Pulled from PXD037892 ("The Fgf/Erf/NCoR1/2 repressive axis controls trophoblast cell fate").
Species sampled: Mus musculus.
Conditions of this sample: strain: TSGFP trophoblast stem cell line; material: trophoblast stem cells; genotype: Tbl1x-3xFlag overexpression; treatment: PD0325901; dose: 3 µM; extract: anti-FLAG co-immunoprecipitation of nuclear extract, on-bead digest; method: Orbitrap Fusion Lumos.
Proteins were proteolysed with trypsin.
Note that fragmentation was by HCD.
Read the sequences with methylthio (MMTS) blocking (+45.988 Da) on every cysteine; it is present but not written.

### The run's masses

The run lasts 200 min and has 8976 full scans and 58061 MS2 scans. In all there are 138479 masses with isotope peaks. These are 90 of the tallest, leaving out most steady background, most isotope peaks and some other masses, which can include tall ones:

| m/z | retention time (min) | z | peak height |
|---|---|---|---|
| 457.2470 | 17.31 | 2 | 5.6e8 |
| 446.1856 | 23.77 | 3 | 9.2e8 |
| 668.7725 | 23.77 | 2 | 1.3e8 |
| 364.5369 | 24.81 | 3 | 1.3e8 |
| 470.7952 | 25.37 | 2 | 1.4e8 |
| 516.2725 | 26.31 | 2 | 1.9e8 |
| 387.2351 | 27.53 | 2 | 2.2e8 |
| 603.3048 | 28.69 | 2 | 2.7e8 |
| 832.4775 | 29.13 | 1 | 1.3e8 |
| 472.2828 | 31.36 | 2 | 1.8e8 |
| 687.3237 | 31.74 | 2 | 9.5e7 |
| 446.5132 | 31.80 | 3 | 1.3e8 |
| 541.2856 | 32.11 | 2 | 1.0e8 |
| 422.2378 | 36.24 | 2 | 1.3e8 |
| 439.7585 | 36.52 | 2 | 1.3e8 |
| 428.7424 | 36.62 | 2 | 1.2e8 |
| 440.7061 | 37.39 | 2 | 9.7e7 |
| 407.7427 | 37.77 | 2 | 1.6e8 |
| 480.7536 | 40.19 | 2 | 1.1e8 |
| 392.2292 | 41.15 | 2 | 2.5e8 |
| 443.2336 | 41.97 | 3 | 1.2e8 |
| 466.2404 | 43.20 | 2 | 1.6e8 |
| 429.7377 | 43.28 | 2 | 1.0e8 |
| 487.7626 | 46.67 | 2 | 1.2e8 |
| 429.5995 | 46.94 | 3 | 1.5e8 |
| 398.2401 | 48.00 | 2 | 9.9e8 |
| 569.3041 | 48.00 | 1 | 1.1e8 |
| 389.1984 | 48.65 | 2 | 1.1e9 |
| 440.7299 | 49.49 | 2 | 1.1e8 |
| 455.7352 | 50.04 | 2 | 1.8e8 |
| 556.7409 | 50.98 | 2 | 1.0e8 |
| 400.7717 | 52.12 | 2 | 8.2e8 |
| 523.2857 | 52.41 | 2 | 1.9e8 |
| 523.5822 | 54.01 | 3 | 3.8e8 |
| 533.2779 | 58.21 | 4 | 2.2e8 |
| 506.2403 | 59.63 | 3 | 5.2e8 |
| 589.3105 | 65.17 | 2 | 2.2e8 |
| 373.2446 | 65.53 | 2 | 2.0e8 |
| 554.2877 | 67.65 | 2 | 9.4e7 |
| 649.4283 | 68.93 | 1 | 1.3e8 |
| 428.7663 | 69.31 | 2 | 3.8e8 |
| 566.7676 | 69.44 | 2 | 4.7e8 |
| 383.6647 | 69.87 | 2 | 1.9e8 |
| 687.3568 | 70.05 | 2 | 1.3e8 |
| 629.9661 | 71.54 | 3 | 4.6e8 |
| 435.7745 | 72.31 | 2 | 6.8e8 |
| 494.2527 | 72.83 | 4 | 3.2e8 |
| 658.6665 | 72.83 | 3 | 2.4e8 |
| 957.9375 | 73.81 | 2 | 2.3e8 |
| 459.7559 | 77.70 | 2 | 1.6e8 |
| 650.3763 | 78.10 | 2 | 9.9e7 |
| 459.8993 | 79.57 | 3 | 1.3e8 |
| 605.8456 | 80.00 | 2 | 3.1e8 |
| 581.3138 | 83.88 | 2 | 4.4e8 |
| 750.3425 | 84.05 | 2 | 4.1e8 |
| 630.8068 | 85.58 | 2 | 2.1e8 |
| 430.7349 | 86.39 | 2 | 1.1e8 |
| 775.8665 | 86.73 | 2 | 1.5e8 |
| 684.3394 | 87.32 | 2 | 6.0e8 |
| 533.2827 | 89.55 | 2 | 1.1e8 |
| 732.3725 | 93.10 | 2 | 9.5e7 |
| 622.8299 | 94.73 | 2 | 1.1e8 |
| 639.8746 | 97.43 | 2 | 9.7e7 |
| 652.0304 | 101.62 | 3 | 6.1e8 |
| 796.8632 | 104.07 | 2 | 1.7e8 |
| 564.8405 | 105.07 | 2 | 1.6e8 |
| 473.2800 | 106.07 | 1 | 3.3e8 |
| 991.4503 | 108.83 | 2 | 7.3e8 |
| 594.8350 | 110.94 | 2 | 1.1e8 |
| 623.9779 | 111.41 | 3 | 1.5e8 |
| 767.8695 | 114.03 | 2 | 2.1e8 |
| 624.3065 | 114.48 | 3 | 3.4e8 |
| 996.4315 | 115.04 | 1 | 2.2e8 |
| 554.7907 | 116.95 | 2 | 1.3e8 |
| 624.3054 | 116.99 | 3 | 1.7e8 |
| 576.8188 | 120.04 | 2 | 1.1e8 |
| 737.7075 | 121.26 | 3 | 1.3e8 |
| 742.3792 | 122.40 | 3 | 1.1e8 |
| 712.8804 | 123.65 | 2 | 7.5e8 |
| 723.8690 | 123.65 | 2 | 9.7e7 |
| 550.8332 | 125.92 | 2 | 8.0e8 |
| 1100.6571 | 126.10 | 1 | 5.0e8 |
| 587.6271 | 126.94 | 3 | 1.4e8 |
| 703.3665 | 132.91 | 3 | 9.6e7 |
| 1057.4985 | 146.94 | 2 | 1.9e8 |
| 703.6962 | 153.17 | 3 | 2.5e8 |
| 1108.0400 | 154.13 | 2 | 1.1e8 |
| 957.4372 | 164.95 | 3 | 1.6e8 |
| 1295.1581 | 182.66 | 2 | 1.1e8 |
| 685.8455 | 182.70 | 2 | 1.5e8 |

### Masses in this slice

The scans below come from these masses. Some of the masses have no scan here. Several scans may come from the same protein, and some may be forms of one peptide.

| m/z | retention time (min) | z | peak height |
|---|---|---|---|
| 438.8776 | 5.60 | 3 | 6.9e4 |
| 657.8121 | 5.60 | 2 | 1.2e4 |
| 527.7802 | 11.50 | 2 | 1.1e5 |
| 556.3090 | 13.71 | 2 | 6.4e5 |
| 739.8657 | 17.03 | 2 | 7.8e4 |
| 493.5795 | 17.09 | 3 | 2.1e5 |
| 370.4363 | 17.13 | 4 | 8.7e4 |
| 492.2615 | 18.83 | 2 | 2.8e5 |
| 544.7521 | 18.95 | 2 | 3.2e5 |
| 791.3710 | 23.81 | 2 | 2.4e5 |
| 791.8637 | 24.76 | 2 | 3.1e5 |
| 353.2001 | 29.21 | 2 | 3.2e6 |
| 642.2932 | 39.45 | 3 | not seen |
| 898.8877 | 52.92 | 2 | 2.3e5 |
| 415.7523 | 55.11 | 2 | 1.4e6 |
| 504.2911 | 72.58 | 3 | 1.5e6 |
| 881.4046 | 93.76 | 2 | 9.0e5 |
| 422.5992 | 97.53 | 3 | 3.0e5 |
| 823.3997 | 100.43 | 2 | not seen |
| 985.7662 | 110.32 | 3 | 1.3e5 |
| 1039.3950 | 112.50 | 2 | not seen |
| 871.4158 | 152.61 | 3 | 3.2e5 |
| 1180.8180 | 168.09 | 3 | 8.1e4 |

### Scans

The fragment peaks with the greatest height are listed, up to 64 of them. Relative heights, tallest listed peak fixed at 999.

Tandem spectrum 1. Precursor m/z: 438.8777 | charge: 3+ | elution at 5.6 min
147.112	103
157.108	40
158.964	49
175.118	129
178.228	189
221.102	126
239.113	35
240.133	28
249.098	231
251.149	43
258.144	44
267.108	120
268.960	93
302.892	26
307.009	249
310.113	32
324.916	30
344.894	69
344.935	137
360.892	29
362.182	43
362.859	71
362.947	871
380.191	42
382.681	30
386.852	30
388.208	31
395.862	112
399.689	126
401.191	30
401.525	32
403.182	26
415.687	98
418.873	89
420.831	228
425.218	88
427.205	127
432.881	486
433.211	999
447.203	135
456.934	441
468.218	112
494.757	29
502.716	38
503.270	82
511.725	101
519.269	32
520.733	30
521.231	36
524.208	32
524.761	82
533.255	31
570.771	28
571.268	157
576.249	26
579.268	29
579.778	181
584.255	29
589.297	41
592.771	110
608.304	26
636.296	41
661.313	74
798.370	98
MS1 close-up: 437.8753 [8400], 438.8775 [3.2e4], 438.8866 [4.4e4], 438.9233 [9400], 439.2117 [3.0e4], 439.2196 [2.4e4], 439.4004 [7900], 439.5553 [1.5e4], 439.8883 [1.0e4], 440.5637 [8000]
Potential peptides:
- EHLHHQEEQK: 0.99
Peak labels:
* 147.112 = y1
* 239.113 = a2
* 249.098 = b2-H2O
* 251.149 = HL internal
* 258.144 = y2-NH3
* 267.108 = b2
* 362.182 = b3-H2O
* 380.191 = b3
* 382.681 = b6-H2O^2
* 388.208 = HLH internal
* 395.862 = y9^3
* 399.689 = y6^2
* 403.182 = HHQ internal
* 447.203 = b7-H2O^2
* 468.218 = y7^2
* 511.725 = b8-H2O^2
* 520.733 = b8^2
* 521.231 = b8^2 M+1
* 524.208 = HQEE internal
* 524.761 = y8^2
* 533.255 = y4
* 576.249 = b9-NH3^2
* 636.296 = b5-H2O
* 661.313 = y5
* 798.370 = y6

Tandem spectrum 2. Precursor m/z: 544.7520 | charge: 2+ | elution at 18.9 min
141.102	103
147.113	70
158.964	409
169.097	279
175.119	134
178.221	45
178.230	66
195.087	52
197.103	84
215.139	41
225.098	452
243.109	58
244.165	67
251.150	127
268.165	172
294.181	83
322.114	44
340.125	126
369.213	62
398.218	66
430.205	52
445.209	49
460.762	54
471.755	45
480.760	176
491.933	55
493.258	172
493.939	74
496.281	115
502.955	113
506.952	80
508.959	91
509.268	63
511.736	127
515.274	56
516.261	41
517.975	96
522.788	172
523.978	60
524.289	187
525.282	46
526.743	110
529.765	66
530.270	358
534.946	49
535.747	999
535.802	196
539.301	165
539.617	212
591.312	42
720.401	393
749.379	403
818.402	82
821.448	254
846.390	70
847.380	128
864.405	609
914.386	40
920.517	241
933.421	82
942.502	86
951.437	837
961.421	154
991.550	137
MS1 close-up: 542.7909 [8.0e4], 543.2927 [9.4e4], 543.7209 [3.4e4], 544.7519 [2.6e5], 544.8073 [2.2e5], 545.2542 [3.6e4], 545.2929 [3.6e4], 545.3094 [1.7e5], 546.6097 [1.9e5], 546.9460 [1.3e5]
Potential peptides:
- HSN[+0.9840]GTSSLER: 0.99
Peak labels:
* 175.119 = y1
* 197.103 = a2
* 225.098 = b2
* 322.114 = b3-H2O
* 340.125 = b3
* 535.747 = p-H2O^2
* 591.312 = y5
* 749.379 = y7
* 846.390 = y8-H2O
* 847.380 = y8-NH3
* 864.405 = y8
* 914.386 = b9
* 933.421 = y9-H2O
* 951.437 = y9

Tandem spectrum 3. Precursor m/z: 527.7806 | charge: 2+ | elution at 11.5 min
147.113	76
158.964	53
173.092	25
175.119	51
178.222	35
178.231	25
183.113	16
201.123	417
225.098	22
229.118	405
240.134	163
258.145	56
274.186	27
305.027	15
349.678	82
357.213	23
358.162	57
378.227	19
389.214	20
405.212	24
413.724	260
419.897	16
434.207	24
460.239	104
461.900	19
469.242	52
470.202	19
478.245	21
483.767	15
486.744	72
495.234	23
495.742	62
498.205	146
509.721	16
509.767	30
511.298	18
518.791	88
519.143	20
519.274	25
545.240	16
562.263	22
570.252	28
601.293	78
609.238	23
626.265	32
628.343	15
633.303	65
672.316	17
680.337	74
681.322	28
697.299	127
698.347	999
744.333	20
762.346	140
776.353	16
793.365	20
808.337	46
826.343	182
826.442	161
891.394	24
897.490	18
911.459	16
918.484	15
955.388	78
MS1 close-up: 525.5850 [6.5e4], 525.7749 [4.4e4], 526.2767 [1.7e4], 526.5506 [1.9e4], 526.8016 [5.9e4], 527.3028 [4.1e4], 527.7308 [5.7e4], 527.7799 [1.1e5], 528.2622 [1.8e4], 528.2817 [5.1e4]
Potential peptides:
- VEKPPDNQK: 0.90
Peak labels:
* 147.113 = y1
* 201.123 = a2
* 229.118 = b2
* 258.145 = y2-NH3
* 349.678 = y6^2
* 357.213 = b3
* 389.214 = y3
* 405.212 = y7-NH3^2
* 413.724 = y7^2
* 469.242 = y8-H2O^2
* 478.245 = y8^2
* 601.293 = y5
* 680.337 = y6-H2O
* 681.322 = y6-NH3
* 698.347 = y6
* 826.442 = y7
Probably mixed in: VEEAQGM[+15.9949]M[+15.9949]K/2 at m/z 527.73, with b3 358.162, y4 498.205, y5 626.265, y6 697.299, y7 826.343, y8 955.388

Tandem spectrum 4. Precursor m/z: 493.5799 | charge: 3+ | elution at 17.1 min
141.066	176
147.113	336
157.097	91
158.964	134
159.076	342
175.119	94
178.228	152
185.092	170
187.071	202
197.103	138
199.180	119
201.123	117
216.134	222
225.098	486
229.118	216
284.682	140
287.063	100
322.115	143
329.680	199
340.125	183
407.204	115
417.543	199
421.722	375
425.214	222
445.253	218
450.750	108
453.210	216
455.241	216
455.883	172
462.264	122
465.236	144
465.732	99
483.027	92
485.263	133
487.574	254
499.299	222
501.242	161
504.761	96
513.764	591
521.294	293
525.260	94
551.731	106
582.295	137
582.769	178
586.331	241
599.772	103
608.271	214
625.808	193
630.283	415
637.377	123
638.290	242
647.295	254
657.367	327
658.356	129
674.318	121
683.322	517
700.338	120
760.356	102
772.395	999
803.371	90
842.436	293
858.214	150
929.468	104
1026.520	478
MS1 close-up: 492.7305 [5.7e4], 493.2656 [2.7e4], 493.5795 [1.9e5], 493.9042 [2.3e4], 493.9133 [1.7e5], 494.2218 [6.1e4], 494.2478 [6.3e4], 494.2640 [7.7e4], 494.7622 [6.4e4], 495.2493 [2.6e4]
Potential peptides:
- IDSHPSPSHSSTVK: 0.99
Peak labels:
* 147.113 = y1
* 201.123 = a2
* 229.118 = b2
* 322.115 = DSH-H2O internal
* 329.680 = y6^2
* 340.125 = DSH internal
* 417.543 = y12^3
* 421.722 = y8^2
* 425.214 = a4
* 453.210 = b4
* 455.883 = y13^3
* 465.236 = y9^2
* 487.574 = p-H2O^3
* 504.761 = y10-H2O^2
* 513.764 = y10^2
* 521.294 = y5
* 582.295 = y11^2
* 608.271 = b12-H2O^2
* 625.808 = y12^2
* 658.356 = y6
* 674.318 = y13-H2O^2
* 683.322 = y13^2
* 803.371 = b8-H2O
* 842.436 = y8
* 929.468 = y9
* 1026.520 = y10

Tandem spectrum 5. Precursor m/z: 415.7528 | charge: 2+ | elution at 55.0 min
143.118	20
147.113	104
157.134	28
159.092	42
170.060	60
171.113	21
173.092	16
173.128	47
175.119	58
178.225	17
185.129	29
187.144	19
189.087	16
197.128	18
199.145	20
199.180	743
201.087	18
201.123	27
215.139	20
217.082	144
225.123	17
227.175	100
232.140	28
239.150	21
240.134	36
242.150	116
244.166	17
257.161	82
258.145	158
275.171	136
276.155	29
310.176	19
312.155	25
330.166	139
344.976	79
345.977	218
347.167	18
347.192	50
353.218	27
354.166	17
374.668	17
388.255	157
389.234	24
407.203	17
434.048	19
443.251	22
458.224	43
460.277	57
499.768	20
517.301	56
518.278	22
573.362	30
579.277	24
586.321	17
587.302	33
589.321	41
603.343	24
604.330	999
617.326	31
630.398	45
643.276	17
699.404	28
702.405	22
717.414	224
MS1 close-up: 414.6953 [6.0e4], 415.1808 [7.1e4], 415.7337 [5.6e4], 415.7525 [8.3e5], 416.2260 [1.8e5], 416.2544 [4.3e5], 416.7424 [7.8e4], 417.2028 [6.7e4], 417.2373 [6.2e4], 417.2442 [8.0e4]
Potential peptides:
- LISELQK: 0.90
Peak labels:
* 147.113 = y1
* 173.128 = IS-CO internal
* 189.087 = SE-CO internal
* 199.180 = a2
* 201.123 = IS internal
* 217.082 = SE internal
* 227.175 = b2
* 242.150 = LQ internal
* 257.161 = y2-H2O
* 258.145 = y2-NH3
* 275.171 = y2
* 312.155 = ISE-H2O internal
* 330.166 = ISE internal
* 388.255 = y3
* 443.251 = b4
* 458.224 = SELQ internal
* 517.301 = y4
* 586.321 = y5-H2O
* 587.302 = y5-NH3
* 604.330 = y5
* 699.404 = y6-H2O
* 717.414 = y6

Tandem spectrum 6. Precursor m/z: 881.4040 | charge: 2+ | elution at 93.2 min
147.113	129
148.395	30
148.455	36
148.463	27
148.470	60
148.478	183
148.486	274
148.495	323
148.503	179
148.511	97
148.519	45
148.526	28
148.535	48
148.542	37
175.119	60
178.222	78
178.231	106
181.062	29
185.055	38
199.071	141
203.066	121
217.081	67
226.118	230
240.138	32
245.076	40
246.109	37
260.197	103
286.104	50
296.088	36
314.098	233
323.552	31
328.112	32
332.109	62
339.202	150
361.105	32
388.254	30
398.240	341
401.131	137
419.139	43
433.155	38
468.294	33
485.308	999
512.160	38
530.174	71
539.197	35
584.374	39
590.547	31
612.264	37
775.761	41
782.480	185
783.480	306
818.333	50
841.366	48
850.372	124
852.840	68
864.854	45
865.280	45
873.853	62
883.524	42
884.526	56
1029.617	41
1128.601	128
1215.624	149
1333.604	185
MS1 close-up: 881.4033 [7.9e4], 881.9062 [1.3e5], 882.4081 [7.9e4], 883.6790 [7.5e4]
Potential peptides:
- DSESESDETPTVPQLK: 0.99
Peak labels:
* 147.113 = y1
* 185.055 = b2-H2O
* 203.066 = b2
* 260.197 = y2
* 314.098 = b3-H2O
* 332.109 = b3
* 339.202 = PQL internal
* 388.254 = y3
* 401.131 = b4-H2O
* 419.139 = b4
* 433.155 = SESE internal
* 485.308 = y4
* 530.174 = b5-H2O
* 584.374 = y5
* 782.480 = y7
* 883.524 = y8

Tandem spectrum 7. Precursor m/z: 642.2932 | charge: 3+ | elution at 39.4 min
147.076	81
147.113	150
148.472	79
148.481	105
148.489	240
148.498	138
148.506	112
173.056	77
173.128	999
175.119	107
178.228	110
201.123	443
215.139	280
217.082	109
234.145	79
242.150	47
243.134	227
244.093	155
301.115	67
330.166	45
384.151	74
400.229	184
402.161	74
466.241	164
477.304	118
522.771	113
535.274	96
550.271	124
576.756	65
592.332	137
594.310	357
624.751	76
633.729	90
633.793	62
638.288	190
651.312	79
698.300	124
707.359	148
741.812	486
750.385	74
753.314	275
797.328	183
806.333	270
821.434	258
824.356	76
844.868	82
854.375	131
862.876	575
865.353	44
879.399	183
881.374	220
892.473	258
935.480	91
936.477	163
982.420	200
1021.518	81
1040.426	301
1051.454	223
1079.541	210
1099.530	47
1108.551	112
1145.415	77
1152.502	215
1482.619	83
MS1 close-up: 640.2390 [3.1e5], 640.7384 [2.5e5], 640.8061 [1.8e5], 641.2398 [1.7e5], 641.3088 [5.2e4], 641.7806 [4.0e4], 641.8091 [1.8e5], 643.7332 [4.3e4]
Potential peptides:
- TVLESGGETGDGDN[+0.9840]DTTKK: 0.99
Peak labels:
* 147.113 = y1
* 173.056 = GD internal
* 173.128 = a2
* 201.123 = b2
* 215.139 = LE-CO internal
* 217.082 = ES internal
* 243.134 = LE internal
* 244.093 = GGE internal
* 330.166 = LES internal
* 477.304 = y4
* 576.756 = y11^2
* 592.332 = y5
* 698.300 = y14^2
* 707.359 = y6
* 741.812 = y15^2
* 797.328 = y16-H2O^2
* 806.333 = y16^2
* 862.876 = y17^2
* 879.399 = y8
* 881.374 = b18-NH3^2
* 1051.454 = y10
* 1152.502 = y11
* 1482.619 = y15

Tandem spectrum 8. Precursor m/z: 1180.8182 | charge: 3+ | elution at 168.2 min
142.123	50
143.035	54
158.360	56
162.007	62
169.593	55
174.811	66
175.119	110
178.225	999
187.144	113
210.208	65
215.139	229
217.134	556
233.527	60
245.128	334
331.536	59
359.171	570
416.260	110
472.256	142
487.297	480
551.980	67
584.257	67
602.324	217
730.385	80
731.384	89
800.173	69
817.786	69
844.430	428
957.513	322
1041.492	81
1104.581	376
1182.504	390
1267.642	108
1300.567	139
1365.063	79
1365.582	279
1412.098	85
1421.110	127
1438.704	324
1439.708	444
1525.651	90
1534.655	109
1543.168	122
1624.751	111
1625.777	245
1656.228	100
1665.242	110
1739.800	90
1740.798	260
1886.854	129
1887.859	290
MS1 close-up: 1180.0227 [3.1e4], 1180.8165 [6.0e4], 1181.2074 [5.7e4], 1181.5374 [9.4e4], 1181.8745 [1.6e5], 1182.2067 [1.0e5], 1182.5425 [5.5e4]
Potential peptides: unidentified
A peptide near this m/z would explain some peaks: ITPFNLQEEMEEGHFDADGNYFLNQDAQIR/3 at m/z 1181.20, with y1 175.119, b2 215.139, y3 416.260, y4 487.297, y5 602.324, y6 730.385, y7 844.430, y8 957.513, y9 1104.581, y10 1267.642, y12 1438.704, y15 1739.800, y16 1886.854

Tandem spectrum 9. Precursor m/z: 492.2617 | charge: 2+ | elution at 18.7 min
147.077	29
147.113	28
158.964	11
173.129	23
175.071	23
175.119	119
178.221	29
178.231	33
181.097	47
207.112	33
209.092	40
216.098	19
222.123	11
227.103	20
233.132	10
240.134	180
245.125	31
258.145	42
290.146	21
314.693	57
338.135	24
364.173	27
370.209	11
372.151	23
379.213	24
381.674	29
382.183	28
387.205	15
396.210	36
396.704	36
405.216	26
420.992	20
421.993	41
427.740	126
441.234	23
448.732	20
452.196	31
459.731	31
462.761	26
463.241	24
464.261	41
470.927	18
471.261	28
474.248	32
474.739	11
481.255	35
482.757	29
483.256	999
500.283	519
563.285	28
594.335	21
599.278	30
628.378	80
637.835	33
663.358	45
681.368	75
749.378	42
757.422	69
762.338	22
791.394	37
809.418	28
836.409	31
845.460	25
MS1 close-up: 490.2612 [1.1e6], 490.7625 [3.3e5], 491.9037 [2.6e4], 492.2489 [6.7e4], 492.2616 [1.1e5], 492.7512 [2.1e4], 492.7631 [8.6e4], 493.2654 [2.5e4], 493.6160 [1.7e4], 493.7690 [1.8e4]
Potential peptides:
- EPEKPIDR: 0.99
Peak labels:
* 175.119 = y1
* 209.092 = b2-H2O
* 227.103 = b2
* 240.134 = EK-H2O internal
* 258.145 = EK internal
* 290.146 = y2
* 314.693 = y5^2
* 338.135 = b3-H2O
* 370.209 = y6-H2O^2
* 379.213 = y6^2
* 427.740 = y7^2
* 483.256 = p-H2O^2
* 500.283 = y4
* 563.285 = b5-H2O
* 628.378 = y5
* 757.422 = y6
* 791.394 = b7-H2O

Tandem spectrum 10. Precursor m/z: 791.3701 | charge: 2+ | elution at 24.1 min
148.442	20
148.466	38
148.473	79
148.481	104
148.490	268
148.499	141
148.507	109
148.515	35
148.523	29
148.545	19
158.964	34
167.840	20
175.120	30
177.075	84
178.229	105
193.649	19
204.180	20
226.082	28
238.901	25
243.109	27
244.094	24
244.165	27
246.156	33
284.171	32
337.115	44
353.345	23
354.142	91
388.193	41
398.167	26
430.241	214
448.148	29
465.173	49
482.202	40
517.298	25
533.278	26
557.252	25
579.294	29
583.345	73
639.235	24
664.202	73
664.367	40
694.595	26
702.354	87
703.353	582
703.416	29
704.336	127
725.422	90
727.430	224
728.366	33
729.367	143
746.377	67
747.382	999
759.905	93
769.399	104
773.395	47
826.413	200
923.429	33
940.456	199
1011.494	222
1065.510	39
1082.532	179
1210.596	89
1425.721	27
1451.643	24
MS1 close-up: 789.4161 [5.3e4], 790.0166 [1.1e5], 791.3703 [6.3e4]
Potential peptides:
- ENQQAANGPNQPSAR: 0.99
Peak labels:
* 175.120 = y1
* 226.082 = b2-H2O
* 243.109 = ANG internal
* 244.094 = b2
* 246.156 = y2
* 354.142 = b3-H2O
* 430.241 = y4
* 482.202 = b4-H2O
* 769.399 = y7
* 826.413 = y8
* 923.429 = y9-NH3
* 940.456 = y9
* 1011.494 = y10
* 1065.510 = y11-NH3
* 1082.532 = y11
* 1210.596 = y12

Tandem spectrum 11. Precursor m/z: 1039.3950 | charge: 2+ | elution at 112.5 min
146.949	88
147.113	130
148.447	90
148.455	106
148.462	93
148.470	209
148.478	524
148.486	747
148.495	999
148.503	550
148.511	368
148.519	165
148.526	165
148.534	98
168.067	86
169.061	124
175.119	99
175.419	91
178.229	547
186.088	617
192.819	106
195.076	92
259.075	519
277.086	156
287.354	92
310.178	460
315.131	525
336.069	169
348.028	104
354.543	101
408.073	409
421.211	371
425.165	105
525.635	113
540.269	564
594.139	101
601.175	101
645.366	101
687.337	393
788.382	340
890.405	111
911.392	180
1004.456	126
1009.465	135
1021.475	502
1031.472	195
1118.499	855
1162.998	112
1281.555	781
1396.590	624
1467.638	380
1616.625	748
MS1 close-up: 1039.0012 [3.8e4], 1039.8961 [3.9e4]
Potential peptides:
- GQEM[+15.9949]CADYSENTFTEYK: 0.99
Peak labels:
* 147.113 = y1
* 169.061 = b2-NH3
* 186.088 = b2
* 259.075 = EM[+15.9949]-H2O internal
* 277.086 = EM[+15.9949] internal
* 310.178 = y2
* 315.131 = b3
* 336.069 = CAD internal
* 421.211 = y3-H2O
* 540.269 = y4
* 594.139 = b5-NH3
* 687.337 = y5
* 788.382 = y6
* 1031.472 = y8
* 1118.499 = y9
* 1281.555 = y10
* 1396.590 = y11
* 1467.638 = y12
* 1616.625 = y13

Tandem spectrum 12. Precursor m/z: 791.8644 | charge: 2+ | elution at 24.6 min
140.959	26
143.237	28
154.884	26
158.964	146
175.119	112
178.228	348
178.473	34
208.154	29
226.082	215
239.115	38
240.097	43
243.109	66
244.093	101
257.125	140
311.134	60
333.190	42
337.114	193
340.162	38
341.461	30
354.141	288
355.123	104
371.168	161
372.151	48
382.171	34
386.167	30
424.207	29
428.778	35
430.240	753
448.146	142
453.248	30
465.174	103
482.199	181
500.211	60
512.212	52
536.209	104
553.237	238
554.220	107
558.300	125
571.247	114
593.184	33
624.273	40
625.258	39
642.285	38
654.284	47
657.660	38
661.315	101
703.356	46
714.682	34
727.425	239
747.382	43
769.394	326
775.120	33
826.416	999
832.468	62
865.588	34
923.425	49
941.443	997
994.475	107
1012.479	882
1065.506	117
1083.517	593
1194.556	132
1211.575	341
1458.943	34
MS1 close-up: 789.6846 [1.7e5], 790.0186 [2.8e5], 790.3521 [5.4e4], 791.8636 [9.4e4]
Relative to scan 10, this peptide measures about 0.99 Da heavier. The peaks in common include that scan's b2, y1, y4, y7 and y8. Shifted by that mass: scan 10's y9 to 941.443, y10 to 1012.479, y11 to 1083.517, y12 to 1211.575.
Potential peptides:
- ENQQAAN[+0.9840]GPNQPSAR: 0.99
Peak labels:
* 175.119 = y1
* 226.082 = b2-H2O
* 243.109 = NQ internal
* 244.093 = b2
* 257.125 = QQ internal
* 333.190 = y3
* 340.162 = PNQ internal
* 354.141 = b3-H2O
* 355.123 = b3-NH3
* 371.168 = NQQ internal
* 372.151 = b3
* 386.167 = QAAN[+0.9840] internal
* 430.240 = y4
* 482.199 = b4-H2O
* 500.211 = b4
* 553.237 = b5-H2O
* 554.220 = b5-NH3
* 558.300 = y5
* 571.247 = b5
* 624.273 = b6-H2O
* 625.258 = b6-NH3
* 642.285 = b6
* 661.315 = y13-H2O^2
* 769.394 = y7
* 826.416 = y8
* 923.425 = y9-H2O
* 941.443 = y9
* 994.475 = y10-H2O
* 1012.479 = y10
* 1065.506 = y11-H2O
* 1083.517 = y11
* 1194.556 = y12-NH3
* 1211.575 = y12

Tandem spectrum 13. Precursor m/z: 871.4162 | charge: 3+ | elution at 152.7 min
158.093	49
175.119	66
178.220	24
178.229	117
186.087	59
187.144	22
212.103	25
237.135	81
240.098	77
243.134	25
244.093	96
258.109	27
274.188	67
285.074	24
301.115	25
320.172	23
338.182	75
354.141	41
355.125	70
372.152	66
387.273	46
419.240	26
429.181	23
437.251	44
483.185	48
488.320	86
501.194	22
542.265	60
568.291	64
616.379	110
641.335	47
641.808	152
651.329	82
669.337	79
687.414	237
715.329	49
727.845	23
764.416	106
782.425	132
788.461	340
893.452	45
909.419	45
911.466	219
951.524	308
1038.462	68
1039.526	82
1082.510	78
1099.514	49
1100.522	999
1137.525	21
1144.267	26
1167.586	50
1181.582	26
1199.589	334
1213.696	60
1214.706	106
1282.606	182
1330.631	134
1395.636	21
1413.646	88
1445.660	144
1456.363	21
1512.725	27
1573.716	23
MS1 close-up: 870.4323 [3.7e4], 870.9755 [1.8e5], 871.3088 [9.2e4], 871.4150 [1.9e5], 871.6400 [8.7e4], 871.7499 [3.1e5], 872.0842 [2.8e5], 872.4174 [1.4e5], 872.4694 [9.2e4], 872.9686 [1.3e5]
Potential peptides:
- VHTVMTLEQQDMVCYTAQTLVR: 0.99
Peak labels:
* 158.093 = y1-NH3
* 175.119 = y1
* 237.135 = b2
* 240.098 = EQ-H2O internal
* 243.134 = LE internal
* 244.093 = QD internal
* 258.109 = EQ internal
* 274.188 = y2
* 320.172 = b3-H2O
* 338.182 = b3
* 372.152 = QQD internal
* 387.273 = y3
* 419.240 = b4-H2O
* 437.251 = b4
* 488.320 = y4
* 501.194 = EQQD internal
* 568.291 = b5
* 616.379 = y5
* 641.808 = b11^2
* 651.329 = b6-H2O
* 669.337 = b6
* 687.414 = y6
* 764.416 = b7-H2O
* 782.425 = b7
* 788.461 = y7
* 893.452 = b8-H2O
* 911.466 = b8
* 951.524 = y8
* 1039.526 = b9
* 1082.510 = y9-H2O
* 1100.522 = y9
* 1167.586 = b10
* 1181.582 = y10-H2O
* 1199.589 = y10
* 1282.606 = b11
* 1330.631 = y11
* 1395.636 = b12-H2O
* 1413.646 = b12
* 1445.660 = y12
* 1512.725 = b13
* 1573.716 = y13

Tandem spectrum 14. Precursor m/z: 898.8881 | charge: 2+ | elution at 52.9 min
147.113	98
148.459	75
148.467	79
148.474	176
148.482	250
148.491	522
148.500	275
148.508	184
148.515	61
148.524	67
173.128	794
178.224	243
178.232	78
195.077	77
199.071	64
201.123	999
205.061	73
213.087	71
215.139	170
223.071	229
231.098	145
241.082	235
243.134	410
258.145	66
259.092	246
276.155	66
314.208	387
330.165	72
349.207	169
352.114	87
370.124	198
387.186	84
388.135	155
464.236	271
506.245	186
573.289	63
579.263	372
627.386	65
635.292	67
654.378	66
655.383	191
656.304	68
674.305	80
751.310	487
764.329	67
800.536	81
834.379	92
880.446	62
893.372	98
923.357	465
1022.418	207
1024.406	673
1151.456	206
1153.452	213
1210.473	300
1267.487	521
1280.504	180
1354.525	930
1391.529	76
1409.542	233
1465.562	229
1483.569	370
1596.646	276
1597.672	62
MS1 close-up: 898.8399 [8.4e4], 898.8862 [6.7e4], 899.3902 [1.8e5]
Compared with scan 7, this peptide measures about 128.10 Da lighter. Shared peaks include scan 7's b2 and y1. Shifted by that mass: scan 7's y4 to 349.207 (y3 here), y5 to 464.236 (y4 here), y6 to 579.263 (y5 here), y8 to 751.310 (y7 here), y10 to 923.357 (y9 here).
Potential peptides:
- TVLESGGETGDGDN[+0.9840]DTTK: 0.99
Peak labels:
* 147.113 = y1
* 173.128 = a2
* 201.123 = b2
* 213.087 = ET-H2O internal
* 215.139 = LE-CO internal
* 231.098 = ET internal
* 243.134 = LE internal
* 314.208 = b3
* 330.165 = LES internal
* 349.207 = y3
* 387.186 = LESG internal
* 464.236 = y4
* 579.263 = y5
* 751.310 = y7
* 923.357 = y9
* 1024.406 = y10
* 1153.452 = y11
* 1210.473 = y12
* 1267.487 = y13
* 1354.525 = y14
* 1465.562 = y15-H2O
* 1483.569 = y15
* 1596.646 = y16

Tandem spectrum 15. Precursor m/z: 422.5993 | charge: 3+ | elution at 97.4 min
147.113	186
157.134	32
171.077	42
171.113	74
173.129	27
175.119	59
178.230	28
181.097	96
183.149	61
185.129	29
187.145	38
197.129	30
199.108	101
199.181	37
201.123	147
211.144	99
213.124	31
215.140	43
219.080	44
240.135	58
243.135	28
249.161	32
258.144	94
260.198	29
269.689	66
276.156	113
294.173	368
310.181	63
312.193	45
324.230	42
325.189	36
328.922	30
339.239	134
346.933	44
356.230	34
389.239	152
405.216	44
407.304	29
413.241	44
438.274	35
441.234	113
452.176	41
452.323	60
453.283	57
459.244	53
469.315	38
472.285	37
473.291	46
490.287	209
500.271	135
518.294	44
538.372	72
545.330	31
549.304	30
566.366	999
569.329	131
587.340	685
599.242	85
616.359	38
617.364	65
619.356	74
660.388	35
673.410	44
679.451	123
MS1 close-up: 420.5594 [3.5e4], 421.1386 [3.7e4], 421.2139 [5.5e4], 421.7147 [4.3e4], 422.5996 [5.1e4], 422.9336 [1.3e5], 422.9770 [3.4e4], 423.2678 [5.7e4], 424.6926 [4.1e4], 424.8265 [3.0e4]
Potential peptides:
- GGLKPLIPTLEK: 0.99
Peak labels:
* 147.113 = y1
* 171.113 = GL internal
* 181.097 = PT-H2O internal
* 183.149 = PL-CO internal
* 187.145 = TL-CO internal
* 197.129 = TL-H2O internal
* 199.108 = PT internal
* 211.144 = PL internal
* 215.140 = TL internal
* 243.135 = LE internal
* 258.144 = y2-H2O
* 276.156 = y2
* 294.173 = y5^2
* 312.193 = IPT internal
* 324.230 = PLI internal
* 339.239 = LKP internal
* 356.230 = b4
* 389.239 = y3
* 441.234 = PTLE internal
* 452.323 = LKPL internal
* 453.283 = b5
* 490.287 = y4
* 538.372 = a6
* 566.366 = b6
* 569.329 = y5-H2O
* 587.340 = y5
* 679.451 = b7

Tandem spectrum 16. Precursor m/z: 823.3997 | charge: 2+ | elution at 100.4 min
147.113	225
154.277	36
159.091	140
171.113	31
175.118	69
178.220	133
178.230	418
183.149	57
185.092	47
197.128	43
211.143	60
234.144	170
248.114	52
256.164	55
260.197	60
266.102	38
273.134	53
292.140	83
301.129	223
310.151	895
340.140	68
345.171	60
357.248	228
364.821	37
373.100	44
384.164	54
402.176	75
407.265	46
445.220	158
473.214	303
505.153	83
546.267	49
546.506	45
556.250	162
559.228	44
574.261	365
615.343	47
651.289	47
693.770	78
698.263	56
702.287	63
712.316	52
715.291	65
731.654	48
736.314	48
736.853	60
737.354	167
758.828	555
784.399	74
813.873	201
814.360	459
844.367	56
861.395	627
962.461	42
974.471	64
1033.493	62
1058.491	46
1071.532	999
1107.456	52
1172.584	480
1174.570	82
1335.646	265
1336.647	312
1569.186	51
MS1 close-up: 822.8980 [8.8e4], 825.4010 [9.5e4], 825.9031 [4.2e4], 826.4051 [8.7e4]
Potential peptides:
- TAHYTPLPCGSNPLK at M+1: 0.99
Peak labels:
* 147.113 = y1
* 183.149 = PL-CO internal
* 211.143 = PL internal
* 260.197 = y2
* 273.134 = HY-CO internal
* 292.140 = b3-H2O
* 301.129 = HY internal
* 310.151 = b3
* 357.248 = y3
* 384.164 = HYT-H2O internal
* 402.176 = HYT internal
* 445.220 = a4
* 473.214 = b4
* 505.153 = PCGSN internal
* 546.267 = a5
* 556.250 = b5-H2O
* 574.261 = b5
* 615.343 = y6
* 736.853 = y13^2
* 737.354 = y13^2 M+1
* 784.399 = b7
* 844.367 = y8-NH3
* 861.395 = y8
* 974.471 = y9
* 1071.532 = y10
* 1172.584 = y11
* 1335.646 = y12
* 1336.647 = y12 M+1

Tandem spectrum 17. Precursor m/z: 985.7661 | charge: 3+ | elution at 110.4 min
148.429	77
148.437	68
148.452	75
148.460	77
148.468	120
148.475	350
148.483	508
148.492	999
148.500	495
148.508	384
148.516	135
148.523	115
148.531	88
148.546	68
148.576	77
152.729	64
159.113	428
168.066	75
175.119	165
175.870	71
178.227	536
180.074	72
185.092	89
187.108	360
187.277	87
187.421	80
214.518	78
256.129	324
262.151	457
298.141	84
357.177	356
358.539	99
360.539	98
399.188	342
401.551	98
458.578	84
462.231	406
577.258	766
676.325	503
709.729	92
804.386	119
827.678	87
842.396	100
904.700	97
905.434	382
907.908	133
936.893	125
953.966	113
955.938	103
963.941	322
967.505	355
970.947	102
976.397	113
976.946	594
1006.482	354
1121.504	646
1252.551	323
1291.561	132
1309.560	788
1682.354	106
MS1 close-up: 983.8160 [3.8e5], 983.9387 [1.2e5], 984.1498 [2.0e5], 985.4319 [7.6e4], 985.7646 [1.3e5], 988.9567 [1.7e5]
Potential peptides:
- SVSTPSVDLSQDGDQEGMDTTQVDAESR at M+1: 0.90
Peak labels:
* 159.113 = a2
* 175.119 = y1
* 185.092 = PS internal
* 187.108 = b2
* 256.129 = b3-H2O
* 262.151 = y2
* 357.177 = b4-H2O
* 399.188 = PSVD internal
* 462.231 = y4
* 577.258 = y5
* 676.325 = y6
* 804.386 = y7
* 905.434 = y8
* 1006.482 = y9
* 1121.504 = y10
* 1252.551 = y11
* 1291.561 = y12-H2O
* 1309.560 = y12

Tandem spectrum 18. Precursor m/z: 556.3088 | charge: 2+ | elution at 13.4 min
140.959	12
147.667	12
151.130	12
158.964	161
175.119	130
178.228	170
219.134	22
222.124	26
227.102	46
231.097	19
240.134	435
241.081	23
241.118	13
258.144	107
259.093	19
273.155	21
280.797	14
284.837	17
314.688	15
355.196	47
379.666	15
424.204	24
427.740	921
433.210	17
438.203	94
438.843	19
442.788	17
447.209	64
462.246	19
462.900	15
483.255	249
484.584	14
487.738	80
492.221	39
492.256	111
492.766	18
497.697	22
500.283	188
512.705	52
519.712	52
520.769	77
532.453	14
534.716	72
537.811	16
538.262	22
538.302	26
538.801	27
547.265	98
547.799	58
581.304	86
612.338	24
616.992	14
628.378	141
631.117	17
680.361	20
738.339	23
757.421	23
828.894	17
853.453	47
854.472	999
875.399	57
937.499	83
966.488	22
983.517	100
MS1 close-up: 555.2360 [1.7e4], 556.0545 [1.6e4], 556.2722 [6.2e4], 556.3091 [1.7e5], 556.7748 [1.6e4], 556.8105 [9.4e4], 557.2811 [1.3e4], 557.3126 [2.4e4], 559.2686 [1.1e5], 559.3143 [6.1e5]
Relative to scan 9, this peptide measures about 128.09 Da heavier. Recurring here: that scan's y1, y4, y5, y5^2, y6 and y7^2. Moved by the same mass: scan 9's b2 to 355.196 (b3 here).
Potential peptides:
- KEPEKPIDR: 0.99
Peak labels:
* 175.119 = y1
* 227.102 = EP internal
* 240.134 = b2-H2O
* 241.118 = b2-NH3
* 258.144 = b2
* 314.688 = y5^2
* 355.196 = b3
* 427.740 = y7^2
* 483.255 = y4-NH3
* 492.256 = y8^2
* 500.283 = y4
* 547.799 = p-NH3^2
* 612.338 = b5
* 628.378 = y5
* 680.361 = PEKPID internal
* 757.421 = y6
* 854.472 = y7
* 937.499 = b8
* 966.488 = y8-NH3
* 983.517 = y8

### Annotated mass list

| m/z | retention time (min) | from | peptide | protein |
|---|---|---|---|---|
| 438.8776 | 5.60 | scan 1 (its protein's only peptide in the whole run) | EHLHHQEEQK | Fam193a (rests on one peptide) |
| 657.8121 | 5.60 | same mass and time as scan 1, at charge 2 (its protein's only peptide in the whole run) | EHLHHQEEQK | Fam193a (rests on one peptide) |
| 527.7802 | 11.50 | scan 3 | VEKPPDNQK | Thoc2 |
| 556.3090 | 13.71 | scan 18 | KEPEKPIDR | Sap18 |
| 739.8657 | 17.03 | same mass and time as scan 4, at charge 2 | IDSHPSPSHSSTVK | Thoc2 |
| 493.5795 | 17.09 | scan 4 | IDSHPSPSHSSTVK | Thoc2 |
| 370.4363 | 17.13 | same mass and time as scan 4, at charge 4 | IDSHPSPSHSSTVK | Thoc2 |
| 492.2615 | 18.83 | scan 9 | EPEKPIDR | Sap18 |
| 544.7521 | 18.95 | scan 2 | HSN[+0.9840]GTSSLER | Dnmt3b |
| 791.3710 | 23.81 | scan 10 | ENQQAANGPNQPSAR | Ybx3 |
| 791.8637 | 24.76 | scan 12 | ENQQAAN[+0.9840]GPNQPSAR | Ybx3 |
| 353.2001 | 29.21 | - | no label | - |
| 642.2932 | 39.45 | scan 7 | TVLESGGETGDGDN[+0.9840]DTTKK | Dkc1 |
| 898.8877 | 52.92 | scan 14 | TVLESGGETGDGDN[+0.9840]DTTK | Dkc1 |
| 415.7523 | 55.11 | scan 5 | LISELQK | - |
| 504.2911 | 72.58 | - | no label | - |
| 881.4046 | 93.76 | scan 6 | DSESESDETPTVPQLK | Dkc1 |
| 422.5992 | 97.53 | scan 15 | GGLKPLIPTLEK | Pum3 |
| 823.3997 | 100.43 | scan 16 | TAHYTPLPCGSNPLK at M+1 | Dkc1 |
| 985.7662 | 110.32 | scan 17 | SVSTPSVDLSQDGDQEGMDTTQVDAESR at M+1 | Dnmt3b |
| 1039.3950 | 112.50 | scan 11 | GQEM[+15.9949]CADYSENTFTEYK | Gc |
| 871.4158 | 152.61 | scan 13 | VHTVMTLEQQDMVCYTAQTLVR | Ilf2 |
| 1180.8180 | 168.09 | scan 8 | no label | - |

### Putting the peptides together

- Scans 2 and 17: 2 peptides of DNA (cytosine-5)-methyltransferase 3B (Dnmt3b, O88509). These scans cover residues 123-132 and 190-217 of its 859 residues.
- Scans 3 and 4: 2 peptides of THO complex subunit 2 (Thoc2, B1AZI6). These scans cover residues 337-345 and 1412-1425 of its 1594 residues.
- Scans 6, 7, 14 and 16: 4 peptides of H/ACA ribonucleoprotein complex subunit DKC1 (Dkc1, Q9ESX5). These scans cover residues 66-80, 450-465 and 477-495 of its 509 residues.
- Scans 9 and 18: 2 peptides of Histone deacetylase complex subunit SAP18 (Sap18, O55128). These scans cover residues 14-22 of its 153 residues.